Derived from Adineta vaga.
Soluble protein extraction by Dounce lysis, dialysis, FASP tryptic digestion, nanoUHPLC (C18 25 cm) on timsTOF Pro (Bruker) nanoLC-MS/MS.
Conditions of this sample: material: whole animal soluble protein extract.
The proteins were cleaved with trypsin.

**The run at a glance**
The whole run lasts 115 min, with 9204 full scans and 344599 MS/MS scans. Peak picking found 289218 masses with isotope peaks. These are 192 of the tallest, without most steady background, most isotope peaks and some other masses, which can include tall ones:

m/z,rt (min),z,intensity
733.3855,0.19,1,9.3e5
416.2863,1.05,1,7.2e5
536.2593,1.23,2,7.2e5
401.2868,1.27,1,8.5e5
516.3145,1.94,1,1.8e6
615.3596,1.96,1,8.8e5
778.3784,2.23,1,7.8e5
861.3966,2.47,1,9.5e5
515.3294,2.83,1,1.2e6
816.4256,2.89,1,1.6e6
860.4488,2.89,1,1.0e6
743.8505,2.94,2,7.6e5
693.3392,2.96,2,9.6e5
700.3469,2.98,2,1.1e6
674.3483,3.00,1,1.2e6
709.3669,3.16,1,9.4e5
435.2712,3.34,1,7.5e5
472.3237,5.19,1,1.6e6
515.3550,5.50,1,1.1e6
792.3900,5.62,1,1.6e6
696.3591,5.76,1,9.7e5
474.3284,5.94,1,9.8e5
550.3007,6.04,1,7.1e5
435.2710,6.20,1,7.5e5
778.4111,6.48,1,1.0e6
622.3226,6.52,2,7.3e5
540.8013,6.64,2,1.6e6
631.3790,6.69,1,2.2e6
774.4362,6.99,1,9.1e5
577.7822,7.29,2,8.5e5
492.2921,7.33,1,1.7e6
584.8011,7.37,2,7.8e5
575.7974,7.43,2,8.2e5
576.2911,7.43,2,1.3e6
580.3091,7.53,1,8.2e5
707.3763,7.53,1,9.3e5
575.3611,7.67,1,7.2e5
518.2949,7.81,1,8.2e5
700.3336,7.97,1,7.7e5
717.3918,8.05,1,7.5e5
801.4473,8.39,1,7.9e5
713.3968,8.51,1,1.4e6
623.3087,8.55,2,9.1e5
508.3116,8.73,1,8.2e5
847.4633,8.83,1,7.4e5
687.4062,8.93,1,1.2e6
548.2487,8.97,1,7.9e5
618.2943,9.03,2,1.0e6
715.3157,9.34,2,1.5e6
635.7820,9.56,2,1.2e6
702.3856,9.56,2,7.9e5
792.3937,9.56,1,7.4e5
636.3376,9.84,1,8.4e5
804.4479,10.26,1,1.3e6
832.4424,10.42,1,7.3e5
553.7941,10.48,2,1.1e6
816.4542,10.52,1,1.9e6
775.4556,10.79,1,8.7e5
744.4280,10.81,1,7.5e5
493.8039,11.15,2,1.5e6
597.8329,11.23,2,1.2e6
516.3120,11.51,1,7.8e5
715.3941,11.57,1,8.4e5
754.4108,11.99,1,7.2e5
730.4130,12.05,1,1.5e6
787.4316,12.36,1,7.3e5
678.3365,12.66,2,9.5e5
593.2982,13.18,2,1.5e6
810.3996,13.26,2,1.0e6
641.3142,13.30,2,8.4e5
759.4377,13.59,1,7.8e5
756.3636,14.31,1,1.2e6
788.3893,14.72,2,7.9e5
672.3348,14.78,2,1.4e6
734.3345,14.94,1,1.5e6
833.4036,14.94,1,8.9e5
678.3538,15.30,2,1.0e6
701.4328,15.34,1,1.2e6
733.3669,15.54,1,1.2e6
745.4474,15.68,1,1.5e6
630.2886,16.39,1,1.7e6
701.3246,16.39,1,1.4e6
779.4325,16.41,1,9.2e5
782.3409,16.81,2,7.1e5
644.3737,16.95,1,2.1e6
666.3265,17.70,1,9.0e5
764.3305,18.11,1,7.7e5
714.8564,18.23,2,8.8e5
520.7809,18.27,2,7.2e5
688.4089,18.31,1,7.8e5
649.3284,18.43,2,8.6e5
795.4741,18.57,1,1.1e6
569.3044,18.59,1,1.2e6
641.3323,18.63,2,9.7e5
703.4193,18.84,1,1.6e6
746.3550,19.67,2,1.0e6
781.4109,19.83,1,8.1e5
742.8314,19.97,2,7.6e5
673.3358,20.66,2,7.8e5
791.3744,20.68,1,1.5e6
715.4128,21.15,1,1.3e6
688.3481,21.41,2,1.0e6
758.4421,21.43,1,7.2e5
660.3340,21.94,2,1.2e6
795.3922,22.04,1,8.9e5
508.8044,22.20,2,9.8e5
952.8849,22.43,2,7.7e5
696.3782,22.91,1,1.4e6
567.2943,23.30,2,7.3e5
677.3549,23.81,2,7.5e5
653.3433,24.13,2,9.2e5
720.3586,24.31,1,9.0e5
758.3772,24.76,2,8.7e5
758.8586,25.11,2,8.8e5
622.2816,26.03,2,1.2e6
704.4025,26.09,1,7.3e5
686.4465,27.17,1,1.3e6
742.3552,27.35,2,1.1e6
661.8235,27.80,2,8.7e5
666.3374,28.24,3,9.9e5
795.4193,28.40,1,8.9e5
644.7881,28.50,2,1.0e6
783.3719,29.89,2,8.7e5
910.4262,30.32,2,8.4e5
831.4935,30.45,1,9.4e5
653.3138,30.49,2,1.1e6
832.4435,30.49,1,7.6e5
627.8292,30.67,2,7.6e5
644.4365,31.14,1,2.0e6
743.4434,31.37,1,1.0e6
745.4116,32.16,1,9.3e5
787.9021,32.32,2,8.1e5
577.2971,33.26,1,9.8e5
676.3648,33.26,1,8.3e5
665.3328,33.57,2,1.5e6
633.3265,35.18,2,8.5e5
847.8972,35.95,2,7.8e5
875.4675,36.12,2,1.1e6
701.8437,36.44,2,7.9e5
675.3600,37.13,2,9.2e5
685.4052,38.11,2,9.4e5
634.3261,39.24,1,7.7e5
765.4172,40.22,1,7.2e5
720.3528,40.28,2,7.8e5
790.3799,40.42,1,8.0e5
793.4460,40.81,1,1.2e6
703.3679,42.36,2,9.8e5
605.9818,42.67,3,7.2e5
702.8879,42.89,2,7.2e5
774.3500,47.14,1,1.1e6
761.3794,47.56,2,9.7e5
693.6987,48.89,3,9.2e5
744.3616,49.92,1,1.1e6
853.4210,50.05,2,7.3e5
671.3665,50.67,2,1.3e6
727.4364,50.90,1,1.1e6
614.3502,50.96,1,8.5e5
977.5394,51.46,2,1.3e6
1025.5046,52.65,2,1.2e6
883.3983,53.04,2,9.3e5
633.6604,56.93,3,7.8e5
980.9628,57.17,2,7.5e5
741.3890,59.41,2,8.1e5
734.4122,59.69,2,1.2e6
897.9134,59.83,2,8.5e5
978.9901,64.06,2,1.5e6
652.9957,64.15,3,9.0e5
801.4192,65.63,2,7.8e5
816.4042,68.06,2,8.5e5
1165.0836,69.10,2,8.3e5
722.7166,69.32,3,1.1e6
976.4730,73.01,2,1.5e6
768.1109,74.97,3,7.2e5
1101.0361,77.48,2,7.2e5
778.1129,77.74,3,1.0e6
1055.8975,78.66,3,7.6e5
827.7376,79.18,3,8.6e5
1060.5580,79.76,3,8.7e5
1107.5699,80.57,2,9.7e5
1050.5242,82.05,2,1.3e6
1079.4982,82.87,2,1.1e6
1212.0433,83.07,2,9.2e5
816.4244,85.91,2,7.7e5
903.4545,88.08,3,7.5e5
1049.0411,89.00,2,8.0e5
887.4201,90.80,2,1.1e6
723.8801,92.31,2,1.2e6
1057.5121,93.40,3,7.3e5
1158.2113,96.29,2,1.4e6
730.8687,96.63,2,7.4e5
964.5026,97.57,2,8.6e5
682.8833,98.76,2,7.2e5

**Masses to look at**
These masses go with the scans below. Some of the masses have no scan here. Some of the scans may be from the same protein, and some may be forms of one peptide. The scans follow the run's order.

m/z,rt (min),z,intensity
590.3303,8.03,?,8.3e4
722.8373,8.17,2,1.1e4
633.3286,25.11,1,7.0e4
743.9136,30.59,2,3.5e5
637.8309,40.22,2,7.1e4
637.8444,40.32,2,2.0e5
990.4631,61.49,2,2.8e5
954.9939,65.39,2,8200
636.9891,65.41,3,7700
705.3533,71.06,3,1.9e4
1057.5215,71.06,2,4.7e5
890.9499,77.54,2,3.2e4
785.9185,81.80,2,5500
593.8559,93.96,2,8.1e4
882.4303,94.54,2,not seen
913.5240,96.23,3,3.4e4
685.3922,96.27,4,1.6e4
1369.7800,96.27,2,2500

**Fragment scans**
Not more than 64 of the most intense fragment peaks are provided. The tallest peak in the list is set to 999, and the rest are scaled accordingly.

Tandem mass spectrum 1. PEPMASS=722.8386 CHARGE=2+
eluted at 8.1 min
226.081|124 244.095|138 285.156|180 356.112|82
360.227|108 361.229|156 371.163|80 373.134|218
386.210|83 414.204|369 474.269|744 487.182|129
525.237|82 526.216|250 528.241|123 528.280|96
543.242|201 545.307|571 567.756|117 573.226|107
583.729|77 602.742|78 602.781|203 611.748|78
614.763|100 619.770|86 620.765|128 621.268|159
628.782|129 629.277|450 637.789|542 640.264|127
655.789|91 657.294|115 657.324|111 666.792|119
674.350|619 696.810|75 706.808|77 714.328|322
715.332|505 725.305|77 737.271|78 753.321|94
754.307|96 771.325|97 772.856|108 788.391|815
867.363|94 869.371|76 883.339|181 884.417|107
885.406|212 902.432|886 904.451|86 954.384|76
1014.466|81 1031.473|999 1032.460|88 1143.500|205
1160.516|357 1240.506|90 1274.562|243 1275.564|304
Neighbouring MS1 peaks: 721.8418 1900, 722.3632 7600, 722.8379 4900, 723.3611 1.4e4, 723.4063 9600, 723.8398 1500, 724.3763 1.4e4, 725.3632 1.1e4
Fragment assignments: 1031.473 (y(9)) | 902.432 (y(8)) | 788.391 (y(7)) | 474.269 (y(4)) | 674.350 (y(6)) | 545.307 (y(5)) | 637.789 (y(11)²⁺) | 629.277 (y(11)-NH3²⁺) | 414.204 (b(4)) | 1160.516 (y(10)) | 714.328 (prec-NH3²⁺) | 1275.564 (y(11) M+1) | 526.216 (b(5)-NH3) | 1274.562 (y(11)) | 373.134 (NEE internal) | 885.406 (y(8)-NH3) | 1143.500 (y(10)-NH3) | 543.242 (b(5)) | 883.339 (b(8)-NH3) | 285.156 (b(3)) | 244.095 (NE internal) | 487.182 (NEEN internal) | 628.782 (y(11)-H2O²⁺) | 640.264 (b(6)-NH3) | 226.081 (NE-H2O internal) | 657.294 (b(6)) | 657.324 (y(6)-NH3) | 360.227 (y(3)) | 884.417 (y(8)-H2O) | 771.325 (b(7)) | 528.280 (y(5)-NH3) | 754.307 (b(7)-NH3) | 753.321 (b(7)-H2O) | 525.237 (b(5)-H2O) | 1014.466 (y(9)-NH3) | 954.384 (b(9)-NH3)
Match: AVNEENNEANNVK (prob. 99%)
From: a variant or close relative of Aconitate hydratase, mitochondrial (XAT740_LOCUS6923, A0A813XQ30, Adineta ricciae)

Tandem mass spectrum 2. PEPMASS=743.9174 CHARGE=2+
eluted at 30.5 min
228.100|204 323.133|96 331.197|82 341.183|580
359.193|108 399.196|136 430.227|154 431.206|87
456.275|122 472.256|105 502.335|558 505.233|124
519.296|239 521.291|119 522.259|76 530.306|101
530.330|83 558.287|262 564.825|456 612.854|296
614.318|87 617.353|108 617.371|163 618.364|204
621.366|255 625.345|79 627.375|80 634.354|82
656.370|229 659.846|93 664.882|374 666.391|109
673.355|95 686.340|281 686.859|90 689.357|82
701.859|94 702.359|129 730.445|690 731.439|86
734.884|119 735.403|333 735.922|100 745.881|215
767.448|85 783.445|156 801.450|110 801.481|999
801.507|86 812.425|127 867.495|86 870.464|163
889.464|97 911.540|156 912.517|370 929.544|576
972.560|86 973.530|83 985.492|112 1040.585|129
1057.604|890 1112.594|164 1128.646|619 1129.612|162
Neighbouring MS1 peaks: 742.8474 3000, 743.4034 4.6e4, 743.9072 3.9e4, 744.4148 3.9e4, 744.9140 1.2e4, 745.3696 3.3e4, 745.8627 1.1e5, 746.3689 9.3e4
Fragment assignments: 801.481 (y(7)) | 1057.604 (y(9)) | 730.445 (y(6)) | 1128.646 (y(10)) | 341.183 (b(4)-H2O) | 929.544 (y(8)) | 502.335 (y(4)) | 564.825 (y(10)²⁺) | 664.882 (y(12)²⁺) | 912.517 (y(8)-NH3) | 735.403 (prec-NH3²⁺) | 612.854 (y(11)-NH3²⁺) | 686.340 (b(7)) | 558.287 (b(6)) | 621.366 (y(11)²⁺) | 656.370 (y(12)-NH3²⁺) | 228.100 (b(3)-H2O) | 870.464 (b(9)) | 911.540 (y(8)-H2O) | 430.227 (b(5)) | 399.196 (AQQA internal) | 1040.585 (y(9)-NH3) | 456.275 (y(8)-H2O²⁺) | 985.492 (b(10)) | 359.193 (b(4)) | 617.353 (y(5)) | 614.318 (b(12)²⁺) | 331.197 (a(4))
Match: SASIAQQAIDK[Carbamidomethyl]GIK (prob. 70%)
From: a variant or close relative of Aconitate hydratase, mitochondrial (XAT740_LOCUS6923, A0A813XQ30, Adineta ricciae), if the peptide is right

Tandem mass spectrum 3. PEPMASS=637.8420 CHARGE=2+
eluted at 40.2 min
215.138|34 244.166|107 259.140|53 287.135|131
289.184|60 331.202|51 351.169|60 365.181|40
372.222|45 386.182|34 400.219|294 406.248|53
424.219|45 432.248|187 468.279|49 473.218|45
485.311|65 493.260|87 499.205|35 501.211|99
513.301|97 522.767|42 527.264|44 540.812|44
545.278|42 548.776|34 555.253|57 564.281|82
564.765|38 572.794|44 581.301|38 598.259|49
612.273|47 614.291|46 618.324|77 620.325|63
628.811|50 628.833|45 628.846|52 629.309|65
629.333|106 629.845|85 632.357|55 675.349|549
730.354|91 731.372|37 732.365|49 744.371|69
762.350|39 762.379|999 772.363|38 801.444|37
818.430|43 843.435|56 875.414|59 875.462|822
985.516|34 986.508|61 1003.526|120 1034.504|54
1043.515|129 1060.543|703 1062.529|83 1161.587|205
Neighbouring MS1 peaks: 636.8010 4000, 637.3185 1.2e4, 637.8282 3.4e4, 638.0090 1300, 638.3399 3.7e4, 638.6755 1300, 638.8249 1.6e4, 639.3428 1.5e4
Fragment assignments: 762.379 (y(7)) | 875.462 (y(8)) | 1060.543 (y(10)) | 675.349 (y(6)) | 400.219 (b(4)) | 1161.587 (y(11)) | 432.248 (y(4)) | 287.135 (TGQ internal) | 1043.515 (y(10)-NH3) | 1003.526 (y(9)) | 244.166 (a(3)) | 629.333 (prec-NH3²⁺) | 513.301 (b(5)) | 493.260 (y(9)-H2O²⁺) | 618.324 (y(5)) | 744.371 (y(7)-H2O) | 485.311 (a(5)) | 986.508 (y(9)-NH3) | 843.435 (b(8)) | 331.202 (y(3)) | 372.222 (a(4)) | 628.833 (prec-H2O²⁺) | 572.794 (y(11)-NH3²⁺) | 581.301 (y(11)²⁺) | 215.138 (b(2)) | 985.516 (y(9)-H2O)
Match: LTGQLSGWTAP[Oxidation]K (prob. 55%)
From: a variant or close relative of Aconitate hydratase, mitochondrial (XAT740_LOCUS6923, A0A813XQ30, Adineta ricciae), if the peptide is right

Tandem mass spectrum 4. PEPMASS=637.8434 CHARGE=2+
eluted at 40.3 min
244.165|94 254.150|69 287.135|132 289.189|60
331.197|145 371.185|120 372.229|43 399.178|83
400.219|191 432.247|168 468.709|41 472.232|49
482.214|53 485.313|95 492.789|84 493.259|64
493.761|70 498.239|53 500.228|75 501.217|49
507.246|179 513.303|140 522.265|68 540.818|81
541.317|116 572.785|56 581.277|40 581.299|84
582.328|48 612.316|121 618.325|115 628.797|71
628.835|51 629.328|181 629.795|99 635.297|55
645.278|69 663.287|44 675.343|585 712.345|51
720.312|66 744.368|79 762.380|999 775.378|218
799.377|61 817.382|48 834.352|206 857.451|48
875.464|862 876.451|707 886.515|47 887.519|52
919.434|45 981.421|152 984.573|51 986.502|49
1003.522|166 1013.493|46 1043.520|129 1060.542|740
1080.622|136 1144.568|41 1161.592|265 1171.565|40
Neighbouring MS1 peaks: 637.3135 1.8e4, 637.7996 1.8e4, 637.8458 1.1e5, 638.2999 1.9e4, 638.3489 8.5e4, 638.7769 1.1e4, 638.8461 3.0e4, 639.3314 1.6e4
Fragment assignments: 762.380 (y(7)) | 875.464 (y(8)) | 1060.542 (y(10)) | 675.343 (y(6)) | 1161.592 (y(11)) | 400.219 (b(4)) | 629.328 (prec-NH3²⁺) | 432.247 (y(4)) | 1003.522 (y(9)) | 331.197 (y(3)) | 513.303 (b(5)) | 287.135 (TGQ internal) | 1043.520 (y(10)-NH3) | 618.325 (y(5)) | 244.165 (a(3)) | 581.299 (y(11)²⁺) | 744.368 (y(7)-H2O) | 493.761 (y(9)-H2O²⁺ M+1) | 254.150 (b(3)-H2O) | 522.265 (y(10)-NH3²⁺) | 493.259 (y(9)-H2O²⁺) | 572.785 (y(11)-NH3²⁺) | 628.835 (prec-H2O²⁺) | 986.502 (y(9)-NH3) | 582.328 (b(6)-H2O) | 857.451 (y(8)-H2O) | 1144.568 (y(11)-NH3)
Match: LTGQLSGWTAP[Oxidation]K (prob. 55%)
From: a variant or close relative of Aconitate hydratase, mitochondrial (XAT740_LOCUS6923, A0A813XQ30, Adineta ricciae), if the peptide is right

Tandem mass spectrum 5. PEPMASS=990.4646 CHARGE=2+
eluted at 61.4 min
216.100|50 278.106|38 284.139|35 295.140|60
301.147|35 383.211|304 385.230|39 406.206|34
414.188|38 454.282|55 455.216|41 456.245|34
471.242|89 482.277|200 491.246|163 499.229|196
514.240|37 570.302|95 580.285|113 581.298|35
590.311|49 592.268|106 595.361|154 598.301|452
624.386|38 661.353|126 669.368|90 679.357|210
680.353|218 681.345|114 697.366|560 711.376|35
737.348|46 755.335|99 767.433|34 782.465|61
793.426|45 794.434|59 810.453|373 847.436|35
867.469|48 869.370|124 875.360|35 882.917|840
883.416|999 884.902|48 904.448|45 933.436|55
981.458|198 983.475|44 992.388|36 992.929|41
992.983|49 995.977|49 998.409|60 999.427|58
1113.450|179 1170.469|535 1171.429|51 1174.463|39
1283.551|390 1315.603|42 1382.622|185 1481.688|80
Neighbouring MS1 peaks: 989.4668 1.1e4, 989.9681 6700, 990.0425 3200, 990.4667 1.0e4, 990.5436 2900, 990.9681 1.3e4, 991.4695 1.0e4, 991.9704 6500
Fragment assignments: 883.416 (y(16)²⁺ M+1) | 882.917 (y(16)²⁺) | 697.366 (b(6)) | 1170.469 (y(11)) | 598.301 (b(5)) | 1283.551 (y(12)) | 810.453 (b(7)) | 383.211 (PWV internal) | 680.353 (b(6)-NH3) | 679.357 (b(6)-H2O) | 482.277 (PWVV internal) | 981.458 (prec-H2O²⁺) | 499.229 (b(4)) | 1382.622 (y(13)) | 1113.450 (y(10)) | 595.361 (PWVVI internal) | 869.370 (y(8)) | 580.285 (b(5)-H2O) | 592.268 (y(6)) | 755.335 (y(7)) | 570.302 (a(5)) | 1481.688 (y(14)) | 295.140 (b(3)-H2O) | 998.409 (y(9)) | 933.436 (y(17)²⁺) | 216.100 (b(2)) | 867.469 (b(8)) | 793.426 (b(7)-NH3) | 284.139 (PW internal) | 406.206 (y(4))
Match: NTPWVVIGDENYGEGSSR (prob. 99%)
From: a variant or close relative of Aconitate hydratase, mitochondrial (XAT740_LOCUS6923, A0A813XQ30, Adineta ricciae)

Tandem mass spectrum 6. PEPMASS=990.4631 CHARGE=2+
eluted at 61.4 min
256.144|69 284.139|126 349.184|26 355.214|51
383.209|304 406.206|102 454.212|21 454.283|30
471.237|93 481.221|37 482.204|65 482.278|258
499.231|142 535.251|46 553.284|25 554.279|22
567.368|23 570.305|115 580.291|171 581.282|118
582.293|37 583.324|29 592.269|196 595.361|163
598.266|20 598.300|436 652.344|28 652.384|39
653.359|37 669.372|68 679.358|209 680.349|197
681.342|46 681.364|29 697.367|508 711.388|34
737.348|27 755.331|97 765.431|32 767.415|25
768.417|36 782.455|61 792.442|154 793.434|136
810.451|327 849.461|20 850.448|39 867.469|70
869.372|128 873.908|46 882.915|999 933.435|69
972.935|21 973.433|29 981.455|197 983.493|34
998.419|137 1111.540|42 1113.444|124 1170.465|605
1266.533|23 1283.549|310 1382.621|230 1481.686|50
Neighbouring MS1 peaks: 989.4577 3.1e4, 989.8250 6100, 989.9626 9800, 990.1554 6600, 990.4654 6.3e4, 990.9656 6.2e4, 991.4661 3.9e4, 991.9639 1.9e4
The same precursor as scan 5 and at about the same time. Recurring here: scan 5's y(9), y(10), y(11), y(12), y(13), y(14), y(16)²⁺ and y(17)²⁺.
Fragment assignments: 882.915 (y(16)²⁺) | 1170.465 (y(11)) | 697.367 (b(6)) | 598.300 (b(5)) | 810.451 (b(7)) | 1283.549 (y(12)) | 383.209 (PWV internal) | 482.278 (PWVV internal) | 1382.621 (y(13)) | 679.358 (b(6)-H2O) | 981.455 (prec-H2O²⁺) | 592.269 (y(6)) | 580.291 (b(5)-H2O) | 595.361 (PWVVI internal) | 792.442 (b(7)-H2O) | 499.231 (b(4)) | 998.419 (y(9)) | 869.372 (y(8)) | 284.139 (PW internal) | 1113.444 (y(10)) | 570.305 (a(5)) | 406.206 (y(4)) | 755.331 (y(7)) | 471.237 (a(4)) | 867.469 (b(8)) | 256.144 (PW-CO internal) | 933.435 (y(17)²⁺) | 669.372 (a(6)) | 482.204 (b(4)-NH3) | 782.455 (a(7)) | 1481.686 (y(14)) | 535.251 (y(5)) | 873.908 (y(16)-H2O²⁺) | 1111.540 (b(10)) | 850.448 (b(8)-NH3) | 652.384 (PWVVIG internal) | 481.221 (b(4)-H2O) | 349.184 (y(3)) | 1266.533 (y(12)-NH3) | 849.461 (b(8)-H2O)
Match: NTPWVVIGDENYGEGSSR (prob. 99%)
From: a variant or close relative of Aconitate hydratase, mitochondrial (XAT740_LOCUS6923, A0A813XQ30, Adineta ricciae)

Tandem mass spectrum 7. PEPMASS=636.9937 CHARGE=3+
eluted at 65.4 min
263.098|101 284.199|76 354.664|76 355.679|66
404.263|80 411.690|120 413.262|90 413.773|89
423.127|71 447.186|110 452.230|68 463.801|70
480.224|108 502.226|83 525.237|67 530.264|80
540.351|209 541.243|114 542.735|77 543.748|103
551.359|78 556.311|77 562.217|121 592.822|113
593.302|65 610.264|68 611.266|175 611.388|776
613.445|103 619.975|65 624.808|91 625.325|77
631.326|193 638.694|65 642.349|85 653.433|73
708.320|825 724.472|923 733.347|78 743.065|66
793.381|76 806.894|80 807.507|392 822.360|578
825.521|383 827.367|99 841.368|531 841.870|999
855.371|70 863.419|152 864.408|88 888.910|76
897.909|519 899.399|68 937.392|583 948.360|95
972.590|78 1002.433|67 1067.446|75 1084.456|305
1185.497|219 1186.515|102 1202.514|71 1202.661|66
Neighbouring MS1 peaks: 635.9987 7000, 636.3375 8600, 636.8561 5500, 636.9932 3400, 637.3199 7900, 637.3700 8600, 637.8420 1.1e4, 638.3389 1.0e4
Fragment assignments: 724.472 (b(7)) | 708.320 (y(6)) | 611.388 (b(6)) | 937.392 (y(8)) | 822.360 (y(7)) | 807.507 (b(8)-H2O) | 825.521 (b(8)) | 1084.456 (y(9)) | 1185.497 (y(10)) | 540.351 (b(5)) | 631.326 (prec-NH3³⁺) | 611.266 (y(5)) | 562.217 (PADYD internal) | 411.690 (y(7)²⁺) | 592.822 (b(11)-NH3²⁺) | 447.186 (PADY internal) | 413.262 (b(8)²⁺) | 404.263 (b(8)-H2O²⁺) | 733.347 (y(13)-NH3²⁺) | 972.590 (b(9)) | 542.735 (y(9)²⁺) | 284.199 (GLL internal) | 354.664 (y(6)²⁺) | 1067.446 (y(9)-NH3)
Match: KQGLLALTFDNPADYDK (prob. 99%)
From: a variant or close relative of Aconitate hydratase, mitochondrial (XAT740_LOCUS6923, A0A813XQ30, Adineta ricciae)

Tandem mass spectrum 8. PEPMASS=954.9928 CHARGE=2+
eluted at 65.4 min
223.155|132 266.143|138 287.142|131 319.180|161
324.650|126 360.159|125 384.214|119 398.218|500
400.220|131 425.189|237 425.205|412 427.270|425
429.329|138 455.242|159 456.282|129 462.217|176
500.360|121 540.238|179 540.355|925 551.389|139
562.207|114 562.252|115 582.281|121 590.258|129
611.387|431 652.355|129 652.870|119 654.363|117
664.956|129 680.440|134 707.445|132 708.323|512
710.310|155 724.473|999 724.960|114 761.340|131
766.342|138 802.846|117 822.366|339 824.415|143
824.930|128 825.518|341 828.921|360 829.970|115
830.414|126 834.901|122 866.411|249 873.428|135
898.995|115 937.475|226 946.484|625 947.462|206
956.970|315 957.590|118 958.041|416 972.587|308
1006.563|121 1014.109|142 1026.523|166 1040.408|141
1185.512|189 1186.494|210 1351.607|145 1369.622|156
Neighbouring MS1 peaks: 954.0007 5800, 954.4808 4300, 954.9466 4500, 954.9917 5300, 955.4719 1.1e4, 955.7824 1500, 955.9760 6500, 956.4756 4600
The same neutral mass as scan 7, in a different charge state and at about the same time. Shared peaks include that scan's b(5), b(6), b(7), b(8), b(9), y(6), y(7) and y(10).
Fragment assignments: 724.473 (b(7)) | 540.355 (b(5)) | 946.484 (prec-NH3²⁺) | 708.323 (y(6)) | 611.387 (b(6)) | 427.270 (b(4)) | 425.205 (y(3)) | 825.518 (b(8)) | 822.366 (y(7)) | 972.587 (b(9)) | 1185.512 (y(10)) | 540.238 (y(4)) | 1369.622 (y(12)) | 1351.607 (y(12)-H2O) | 824.415 (b(15)²⁺) | 873.428 (b(16)-NH3²⁺) | 707.445 (b(7)-NH3)
Match: KQGLLALTFDNPADYDK (prob. 99%)
From: a variant or close relative of Aconitate hydratase, mitochondrial (XAT740_LOCUS6923, A0A813XQ30, Adineta ricciae)

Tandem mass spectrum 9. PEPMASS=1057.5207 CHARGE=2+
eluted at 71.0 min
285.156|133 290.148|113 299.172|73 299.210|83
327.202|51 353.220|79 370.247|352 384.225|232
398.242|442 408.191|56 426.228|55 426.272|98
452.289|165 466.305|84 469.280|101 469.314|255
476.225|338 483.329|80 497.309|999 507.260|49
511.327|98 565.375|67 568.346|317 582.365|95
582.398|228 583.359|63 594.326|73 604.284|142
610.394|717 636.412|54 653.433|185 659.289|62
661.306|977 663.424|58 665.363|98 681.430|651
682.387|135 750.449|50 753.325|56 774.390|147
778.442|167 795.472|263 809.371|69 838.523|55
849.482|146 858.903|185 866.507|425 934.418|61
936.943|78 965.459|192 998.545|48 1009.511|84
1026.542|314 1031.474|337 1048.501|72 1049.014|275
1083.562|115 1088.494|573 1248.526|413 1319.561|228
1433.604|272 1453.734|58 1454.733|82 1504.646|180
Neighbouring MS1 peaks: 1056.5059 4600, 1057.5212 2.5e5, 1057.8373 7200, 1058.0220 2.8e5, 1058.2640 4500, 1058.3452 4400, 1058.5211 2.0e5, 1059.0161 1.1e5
Fragment assignments: 497.309 (b(6)) | 661.306 (y(5)) | 610.394 (b(7)) | 681.430 (b(8)) | 1088.494 (y(9)) | 398.242 (b(5)) | 866.507 (b(10)) | 1248.526 (y(10)) | 370.247 (a(5)) | 476.225 (y(3)) | 1031.474 (y(8)) | 1026.542 (b(11)) | 1049.014 (prec-NH3²⁺) | 1433.604 (y(12)) | 795.472 (b(9)) | 469.314 (a(6)) | 582.398 (a(7)) | 1319.561 (y(11)) | 653.433 (a(8)) | 858.903 (y(15)²⁺) | 1504.646 (y(13)) | 778.442 (b(9)-NH3) | 774.390 (y(6)) | 849.482 (b(10)-NH3) | 604.284 (y(4)) | 285.156 (b(4)) | 1083.562 (b(12)) | 290.148 (y(2)) | 1009.511 (b(11)-NH3) | 1454.733 (b(15) M+1) | 299.172 (LAN internal) | 809.371 (y(14)²⁺) | 934.418 (y(7)) | 1453.734 (b(15)) | 663.424 (b(8)-H2O) | 327.202 (GGIV internal) | 998.545 (a(11))
Match: GIGGIVLANAC[Carbamidomethyl]GPC[Carbamidomethyl]IGQWDR (prob. 99%)
From: a variant or close relative of Aconitate hydratase, mitochondrial (XAT740_LOCUS6923, A0A813XQ30, Adineta ricciae)

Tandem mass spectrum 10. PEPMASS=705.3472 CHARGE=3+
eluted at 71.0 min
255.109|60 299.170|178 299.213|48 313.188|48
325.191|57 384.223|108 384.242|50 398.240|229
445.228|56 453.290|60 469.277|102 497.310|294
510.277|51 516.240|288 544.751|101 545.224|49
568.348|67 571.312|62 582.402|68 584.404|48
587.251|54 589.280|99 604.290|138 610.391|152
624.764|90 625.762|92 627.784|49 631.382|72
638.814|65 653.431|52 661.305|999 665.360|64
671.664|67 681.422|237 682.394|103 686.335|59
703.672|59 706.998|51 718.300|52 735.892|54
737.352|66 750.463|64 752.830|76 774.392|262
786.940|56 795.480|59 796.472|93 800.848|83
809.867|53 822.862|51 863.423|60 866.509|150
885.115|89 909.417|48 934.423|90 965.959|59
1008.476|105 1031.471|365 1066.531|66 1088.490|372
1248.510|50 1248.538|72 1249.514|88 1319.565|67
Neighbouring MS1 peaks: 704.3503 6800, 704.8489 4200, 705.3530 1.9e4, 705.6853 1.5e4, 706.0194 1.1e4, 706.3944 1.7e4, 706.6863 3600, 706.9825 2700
Same neutral mass as scan 9, at another charge and at about the same time. Recurring here: scan 9's y(4), y(5), y(6), y(7), y(8), y(9), y(10) and y(11).
Fragment assignments: 661.305 (y(5)) | 1088.490 (y(9)) | 1031.471 (y(8)) | 497.310 (b(6)) | 516.240 (y(8)²⁺) | 774.392 (y(6)) | 681.422 (b(8)) | 398.240 (b(5)) | 299.170 (LAN internal) | 610.391 (b(7)) | 866.509 (b(10)) | 604.290 (y(4)) | 544.751 (y(9)²⁺) | 934.423 (y(7)) | 624.764 (y(10)²⁺) | 800.848 (y(14)-NH3²⁺) | 752.830 (y(13)²⁺) | 1248.538 (y(10)) | 582.402 (a(7)) | 1319.565 (y(11)) | 1066.531 (b(12)-NH3) | 795.480 (b(9)) | 587.251 (y(4)-NH3) | 653.431 (a(8))
Match: GIGGIVLANAC[Carbamidomethyl]GPC[Carbamidomethyl]IGQWDR (prob. 99%)
From: a variant or close relative of Aconitate hydratase, mitochondrial (XAT740_LOCUS6923, A0A813XQ30, Adineta ricciae)

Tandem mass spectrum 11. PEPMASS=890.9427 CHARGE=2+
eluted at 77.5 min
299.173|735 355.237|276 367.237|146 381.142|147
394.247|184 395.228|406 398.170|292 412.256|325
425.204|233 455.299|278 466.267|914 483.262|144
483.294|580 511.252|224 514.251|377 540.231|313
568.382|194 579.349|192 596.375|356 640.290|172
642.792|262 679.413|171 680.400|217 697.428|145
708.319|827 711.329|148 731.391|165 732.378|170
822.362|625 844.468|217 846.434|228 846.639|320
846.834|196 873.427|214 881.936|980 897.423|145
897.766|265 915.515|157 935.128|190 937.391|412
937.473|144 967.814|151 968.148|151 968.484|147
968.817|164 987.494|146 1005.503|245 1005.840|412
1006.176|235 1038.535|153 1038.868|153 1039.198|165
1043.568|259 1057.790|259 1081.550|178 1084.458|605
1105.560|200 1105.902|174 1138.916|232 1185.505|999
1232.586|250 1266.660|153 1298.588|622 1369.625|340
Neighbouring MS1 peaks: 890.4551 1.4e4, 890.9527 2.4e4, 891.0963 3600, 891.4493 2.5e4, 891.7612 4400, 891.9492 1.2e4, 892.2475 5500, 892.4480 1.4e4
Against scan 7, the neutral mass is about 128.09 Da lighter. Shared peaks include scan 7's y(6), y(7), y(8), y(9) and y(10). Moved by the same mass: that scan's b(5) to 412.256 (b(4) here), b(6) to 483.294 (b(5) here), b(7) to 596.375 (b(6) here), b(8) to 697.428 (b(7) here).
Fragment assignments: 1185.505 (y(10)) | 881.936 (prec-H2O²⁺) | 466.267 (b(5)-NH3) | 708.319 (y(6)) | 299.173 (b(3)) | 822.362 (y(7)) | 1298.588 (y(11)) | 1084.458 (y(9)) | 483.294 (b(5)) | 937.391 (y(8)) | 395.228 (b(4)-NH3) | 596.375 (b(6)) | 1369.625 (y(12)) | 412.256 (b(4)) | 540.231 (y(4)) | 398.170 (DNPA internal) | 455.299 (a(5)) | 355.237 (GLLA internal) | 425.204 (y(3)) | 680.400 (b(7)-NH3) | 568.382 (a(6)) | 579.349 (b(6)-NH3) | 394.247 (b(4)-H2O) | 679.413 (b(7)-H2O) | 697.428 (b(7))
Match: QGLLALTFDNPADYDK (prob. 99%)
From: a variant or close relative of Aconitate hydratase, mitochondrial (XAT740_LOCUS6923, A0A813XQ30, Adineta ricciae)

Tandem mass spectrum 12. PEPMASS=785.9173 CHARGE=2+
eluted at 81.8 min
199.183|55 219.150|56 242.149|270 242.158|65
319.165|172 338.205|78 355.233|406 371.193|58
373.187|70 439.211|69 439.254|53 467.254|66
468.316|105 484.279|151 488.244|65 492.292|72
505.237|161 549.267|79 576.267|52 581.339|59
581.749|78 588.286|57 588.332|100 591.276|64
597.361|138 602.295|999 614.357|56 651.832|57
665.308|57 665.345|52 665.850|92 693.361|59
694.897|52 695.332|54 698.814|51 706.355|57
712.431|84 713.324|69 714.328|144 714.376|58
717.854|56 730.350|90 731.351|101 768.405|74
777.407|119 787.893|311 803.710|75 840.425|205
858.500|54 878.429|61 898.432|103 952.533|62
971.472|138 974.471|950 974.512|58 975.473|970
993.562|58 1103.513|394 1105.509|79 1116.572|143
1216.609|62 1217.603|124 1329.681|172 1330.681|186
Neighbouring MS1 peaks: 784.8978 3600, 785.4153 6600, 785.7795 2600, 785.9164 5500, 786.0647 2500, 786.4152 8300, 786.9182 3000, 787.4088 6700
Fragment assignments: 602.295 (y(5)) | 975.473 (y(8) M+1) | 974.471 (y(8)) | 355.233 (b(3)) | 1103.513 (y(9)) | 242.149 (b(2)) | 1330.681 (y(11) M+1) | 319.165 (y(3)) | 1329.681 (y(11)) | 505.237 (y(4)) | 484.279 (QLLE internal) | 597.361 (b(5)) | 777.407 (prec-NH3²⁺) | 468.316 (b(4)) | 730.350 (y(6)) | 338.205 (b(3)-NH3) | 373.187 (PFQ internal) | 439.211 (y(7)²⁺) | 713.324 (y(6)-NH3) | 1216.609 (y(10)) | 665.345 (y(11)²⁺)
Match: LQLLEPFQPWDGK (prob. 99%)
From: a variant or close relative of Aconitate hydratase, mitochondrial (XAT740_LOCUS6923, A0A813XQ30, Adineta ricciae)

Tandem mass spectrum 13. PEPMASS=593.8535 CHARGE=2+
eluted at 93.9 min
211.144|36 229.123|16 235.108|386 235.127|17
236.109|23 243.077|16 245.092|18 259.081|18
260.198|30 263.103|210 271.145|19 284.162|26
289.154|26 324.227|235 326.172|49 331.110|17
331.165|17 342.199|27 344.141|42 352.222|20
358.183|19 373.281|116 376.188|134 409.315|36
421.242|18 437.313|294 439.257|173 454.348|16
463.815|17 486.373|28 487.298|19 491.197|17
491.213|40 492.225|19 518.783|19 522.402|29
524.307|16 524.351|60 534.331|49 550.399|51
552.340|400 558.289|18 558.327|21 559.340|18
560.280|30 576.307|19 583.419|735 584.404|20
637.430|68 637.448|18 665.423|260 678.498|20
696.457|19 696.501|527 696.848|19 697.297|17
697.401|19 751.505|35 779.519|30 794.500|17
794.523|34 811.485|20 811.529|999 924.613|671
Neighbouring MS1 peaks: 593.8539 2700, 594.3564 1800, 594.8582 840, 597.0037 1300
Fragment assignments: 811.529 (y(7)) | 583.419 (y(5)) | 924.613 (y(8)) | 696.501 (y(6)) | 235.108 (a(2)) | 437.313 (IPIL internal) | 324.227 (IPI internal) | 263.103 (b(2)) | 439.257 (IDIP internal) | 376.188 (b(3)) | 373.281 (y(3)) | 326.172 (DIP internal) | 491.213 (b(4)) | 211.144 (IP internal) | 260.198 (y(2)) | 486.373 (y(4)) | 245.092 (b(2)-H2O) | 794.500 (y(7)-NH3)
Match: DFIDIPILIK (prob. 90%)
From: a variant or close relative of Aconitate hydratase, mitochondrial (XAT740_LOCUS6923, A0A813XQ30, Adineta ricciae)

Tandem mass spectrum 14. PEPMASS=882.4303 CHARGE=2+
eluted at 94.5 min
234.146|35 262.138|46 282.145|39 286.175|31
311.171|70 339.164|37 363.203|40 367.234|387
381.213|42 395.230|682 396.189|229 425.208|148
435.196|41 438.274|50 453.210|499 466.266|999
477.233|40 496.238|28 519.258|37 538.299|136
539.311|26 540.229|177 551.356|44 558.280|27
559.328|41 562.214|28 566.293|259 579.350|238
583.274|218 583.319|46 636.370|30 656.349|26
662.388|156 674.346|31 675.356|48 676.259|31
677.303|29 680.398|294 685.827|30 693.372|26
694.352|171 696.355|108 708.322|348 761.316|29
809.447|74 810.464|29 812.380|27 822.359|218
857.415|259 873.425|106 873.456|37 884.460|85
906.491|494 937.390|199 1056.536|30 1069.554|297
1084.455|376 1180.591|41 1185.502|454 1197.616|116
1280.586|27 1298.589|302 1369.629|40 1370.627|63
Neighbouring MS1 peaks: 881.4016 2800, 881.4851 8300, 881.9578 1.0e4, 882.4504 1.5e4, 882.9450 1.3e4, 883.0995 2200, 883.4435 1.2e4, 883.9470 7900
Against scan 11, the neutral mass is about 17.02 Da lighter. The peaks in common include that scan's y(4), y(6), y(7), y(8), y(9), y(10), y(11) and y(12). Shifted by that mass: scan 11's b(3) to 282.145, b(4) to 395.230, b(5) to 466.266, b(6) to 579.350, b(7) to 680.398.
Fragment assignments: 466.266 (b(5)) | 395.230 (b(4)) | 1185.502 (y(10)) | 367.234 (a(4)) | 1084.455 (y(9)) | 708.322 (y(6)) | 1298.589 (y(11)) | 680.398 (b(7)) | 579.350 (b(6)) | 822.359 (y(7)) | 937.390 (y(8)) | 540.229 (y(4)) | 662.388 (b(7)-H2O) | 873.425 (prec-H2O²⁺) | 1370.627 (y(12) M+1) | 438.274 (a(5)) | 262.138 (y(2)) | 551.356 (a(6)) | 1369.629 (y(12)) | 477.233 (LTFD internal) | 282.145 (b(3)) | 286.175 (ALT internal) | 1056.536 (b(10)) | 562.214 (PADYD internal) | 1280.586 (y(11)-H2O)
Match: [Gln->pyro-Glu]-QGLLALTFDNPADYDK (prob. 99%)
From: a variant or close relative of Aconitate hydratase, mitochondrial (XAT740_LOCUS6923, A0A813XQ30, Adineta ricciae)

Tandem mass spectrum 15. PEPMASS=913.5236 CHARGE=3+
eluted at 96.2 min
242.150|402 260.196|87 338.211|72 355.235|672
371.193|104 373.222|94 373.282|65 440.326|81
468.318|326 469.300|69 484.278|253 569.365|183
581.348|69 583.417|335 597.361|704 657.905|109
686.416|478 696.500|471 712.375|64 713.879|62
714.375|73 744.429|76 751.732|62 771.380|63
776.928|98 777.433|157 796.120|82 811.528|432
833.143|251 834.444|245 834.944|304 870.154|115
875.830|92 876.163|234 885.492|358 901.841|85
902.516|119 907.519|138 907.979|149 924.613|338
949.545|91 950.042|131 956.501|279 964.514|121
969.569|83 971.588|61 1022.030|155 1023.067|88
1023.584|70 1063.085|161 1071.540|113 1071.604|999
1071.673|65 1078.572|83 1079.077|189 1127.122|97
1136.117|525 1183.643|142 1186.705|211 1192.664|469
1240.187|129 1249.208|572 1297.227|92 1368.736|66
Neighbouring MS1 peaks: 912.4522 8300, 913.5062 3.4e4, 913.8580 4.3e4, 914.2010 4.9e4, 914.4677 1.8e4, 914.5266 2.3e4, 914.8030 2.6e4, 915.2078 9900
Relative to scan 12, the neutral mass is about 1167.73 Da heavier. Recurring here: scan 12's b(2), b(3), b(4) and b(5). Moved by the same mass, divided by the ion's charge: that scan's y(7)²⁺ to 1023.067 (y(17)²⁺ here), y(11)²⁺ to 1249.208 (y(21)²⁺ here).
Fragment assignments: 1071.604 (y(18)²⁺) | 597.361 (b(5)) | 355.235 (b(3)) | 1249.208 (y(21)²⁺) | 1136.117 (y(19)²⁺) | 686.416 (y(12)²⁺) | 696.500 (y(6)) | 1192.664 (y(20)²⁺) | 811.528 (y(7)) | 242.150 (b(2)) | 885.492 (y(15)²⁺) | 924.613 (y(8)) | 583.417 (y(5)) | 468.318 (b(4)) | 484.278 (QLLE internal) | 1186.705 (y(10)) | 1079.077 (b(18)²⁺ M+1) | 569.365 (a(5)) | 1063.085 (y(18)-NH3²⁺) | 1022.030 (b(17)²⁺) | 1183.643 (b(20)²⁺) | 907.519 (prec-H2O³⁺) | 1240.187 (b(21)²⁺) | 964.514 (b(16)²⁺) | 657.905 (y(11)²⁺) | 1127.122 (y(19)-H2O²⁺) | 1023.067 (y(17)²⁺) | 260.196 (y(2)) | 1078.572 (b(18)²⁺) | 440.326 (a(4)) | 338.211 (b(3)-NH3) | 373.282 (y(3)) | 1071.673 (y(9))
Match: LQLLEPFQPWDGKDFIDIPILIK (prob. 90%)
From: a variant or close relative of Aconitate hydratase, mitochondrial (XAT740_LOCUS6923, A0A813XQ30, Adineta ricciae)

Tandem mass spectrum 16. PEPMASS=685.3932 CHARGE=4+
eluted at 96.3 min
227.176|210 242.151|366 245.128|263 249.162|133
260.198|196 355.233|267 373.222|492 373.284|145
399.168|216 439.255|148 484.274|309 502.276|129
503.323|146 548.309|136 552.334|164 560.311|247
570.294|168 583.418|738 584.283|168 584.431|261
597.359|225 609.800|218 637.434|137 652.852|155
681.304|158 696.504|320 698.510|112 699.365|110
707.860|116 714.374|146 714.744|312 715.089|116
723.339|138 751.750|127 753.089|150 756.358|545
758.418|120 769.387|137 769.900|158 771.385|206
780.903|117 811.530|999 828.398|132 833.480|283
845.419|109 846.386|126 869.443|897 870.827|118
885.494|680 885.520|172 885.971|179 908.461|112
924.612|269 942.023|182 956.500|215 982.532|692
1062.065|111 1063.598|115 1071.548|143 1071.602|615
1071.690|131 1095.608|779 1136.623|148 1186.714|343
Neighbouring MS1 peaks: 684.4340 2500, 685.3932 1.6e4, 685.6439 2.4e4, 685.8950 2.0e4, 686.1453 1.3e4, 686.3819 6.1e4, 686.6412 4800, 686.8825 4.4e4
Same neutral mass as scan 15, at another charge and at about the same time. The peaks in common include that scan's y(5), y(6), y(7), y(8), y(9), y(10), y(15)²⁺ and y(18)²⁺.
Fragment assignments: 811.530 (y(7)) | 583.418 (y(5)) | 885.494 (y(15)²⁺) | 1071.602 (y(18)²⁺) | 242.151 (b(2)) | 1186.714 (y(10)) | 696.504 (y(6)) | 484.274 (QLLE internal) | 924.612 (y(8)) | 355.233 (b(3)) | 597.359 (b(5)) | 399.168 (PWD internal) | 260.198 (y(2)) | 584.283 (PWDGK internal) | 439.255 (IDIP internal) | 373.284 (y(3)) | 1071.690 (y(9))
Match: LQLLEPFQPWDGKDFIDIPILIK (prob. 90%)
From: a variant or close relative of Aconitate hydratase, mitochondrial (XAT740_LOCUS6923, A0A813XQ30, Adineta ricciae)
Likely interfering peptide: YLLLLADFFEK (2+, m/z 686.38): 503.323 (b(4)) | 570.294 (y(4)) | 756.358 (y(6)) | 869.443 (y(7)) | 982.532 (y(8)) | 1095.608 (y(9))

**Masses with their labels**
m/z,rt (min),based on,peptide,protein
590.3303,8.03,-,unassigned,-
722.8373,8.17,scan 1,AVNEENNEANNVK,"a variant or close relative of Aconitate hydratase, mitochondrial (A0A813XQ30)"
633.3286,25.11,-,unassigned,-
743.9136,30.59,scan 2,SASIAQQAIDK[Carbamidomethyl]GIK (uncertain),"a variant or close relative of Aconitate hydratase, mitochondrial (A0A813XQ30), if the peptide is right"
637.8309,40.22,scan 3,LTGQLSGWTAP[Oxidation]K (uncertain),"a variant or close relative of Aconitate hydratase, mitochondrial (A0A813XQ30), if the peptide is right"
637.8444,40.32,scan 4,LTGQLSGWTAP[Oxidation]K (uncertain),"a variant or close relative of Aconitate hydratase, mitochondrial (A0A813XQ30), if the peptide is right"
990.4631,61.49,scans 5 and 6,NTPWVVIGDENYGEGSSR,"a variant or close relative of Aconitate hydratase, mitochondrial (A0A813XQ30)"
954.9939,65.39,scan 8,KQGLLALTFDNPADYDK,"a variant or close relative of Aconitate hydratase, mitochondrial (A0A813XQ30)"
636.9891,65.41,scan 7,KQGLLALTFDNPADYDK,"a variant or close relative of Aconitate hydratase, mitochondrial (A0A813XQ30)"
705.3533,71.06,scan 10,GIGGIVLANAC[Carbamidomethyl]GPC[Carbamidomethyl]IGQWDR,"a variant or close relative of Aconitate hydratase, mitochondrial (A0A813XQ30)"
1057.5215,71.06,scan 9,GIGGIVLANAC[Carbamidomethyl]GPC[Carbamidomethyl]IGQWDR,"a variant or close relative of Aconitate hydratase, mitochondrial (A0A813XQ30)"
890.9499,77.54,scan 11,QGLLALTFDNPADYDK,"a variant or close relative of Aconitate hydratase, mitochondrial (A0A813XQ30)"
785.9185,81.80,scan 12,LQLLEPFQPWDGK,"a variant or close relative of Aconitate hydratase, mitochondrial (A0A813XQ30)"
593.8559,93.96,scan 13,DFIDIPILIK,"a variant or close relative of Aconitate hydratase, mitochondrial (A0A813XQ30)"
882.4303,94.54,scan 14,[Gln->pyro-Glu]-QGLLALTFDNPADYDK,"a variant or close relative of Aconitate hydratase, mitochondrial (A0A813XQ30)"
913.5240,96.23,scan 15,LQLLEPFQPWDGKDFIDIPILIK,"a variant or close relative of Aconitate hydratase, mitochondrial (A0A813XQ30)"
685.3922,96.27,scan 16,LQLLEPFQPWDGKDFIDIPILIK,"a variant or close relative of Aconitate hydratase, mitochondrial (A0A813XQ30)"
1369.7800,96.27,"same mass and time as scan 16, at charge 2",LQLLEPFQPWDGKDFIDIPILIK,"a variant or close relative of Aconitate hydratase, mitochondrial (A0A813XQ30)"

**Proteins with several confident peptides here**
- Scans 1, 5, 6, 7, 8, 9, 10, 11, 12, 13, 14, 15 and 16: 8 peptides of Aconitate hydratase, mitochondrial (XAT740_LOCUS6923, A0A813XQ30, Adineta ricciae) or of its close relatives. Scans 2, 3 and 4 may belong here too.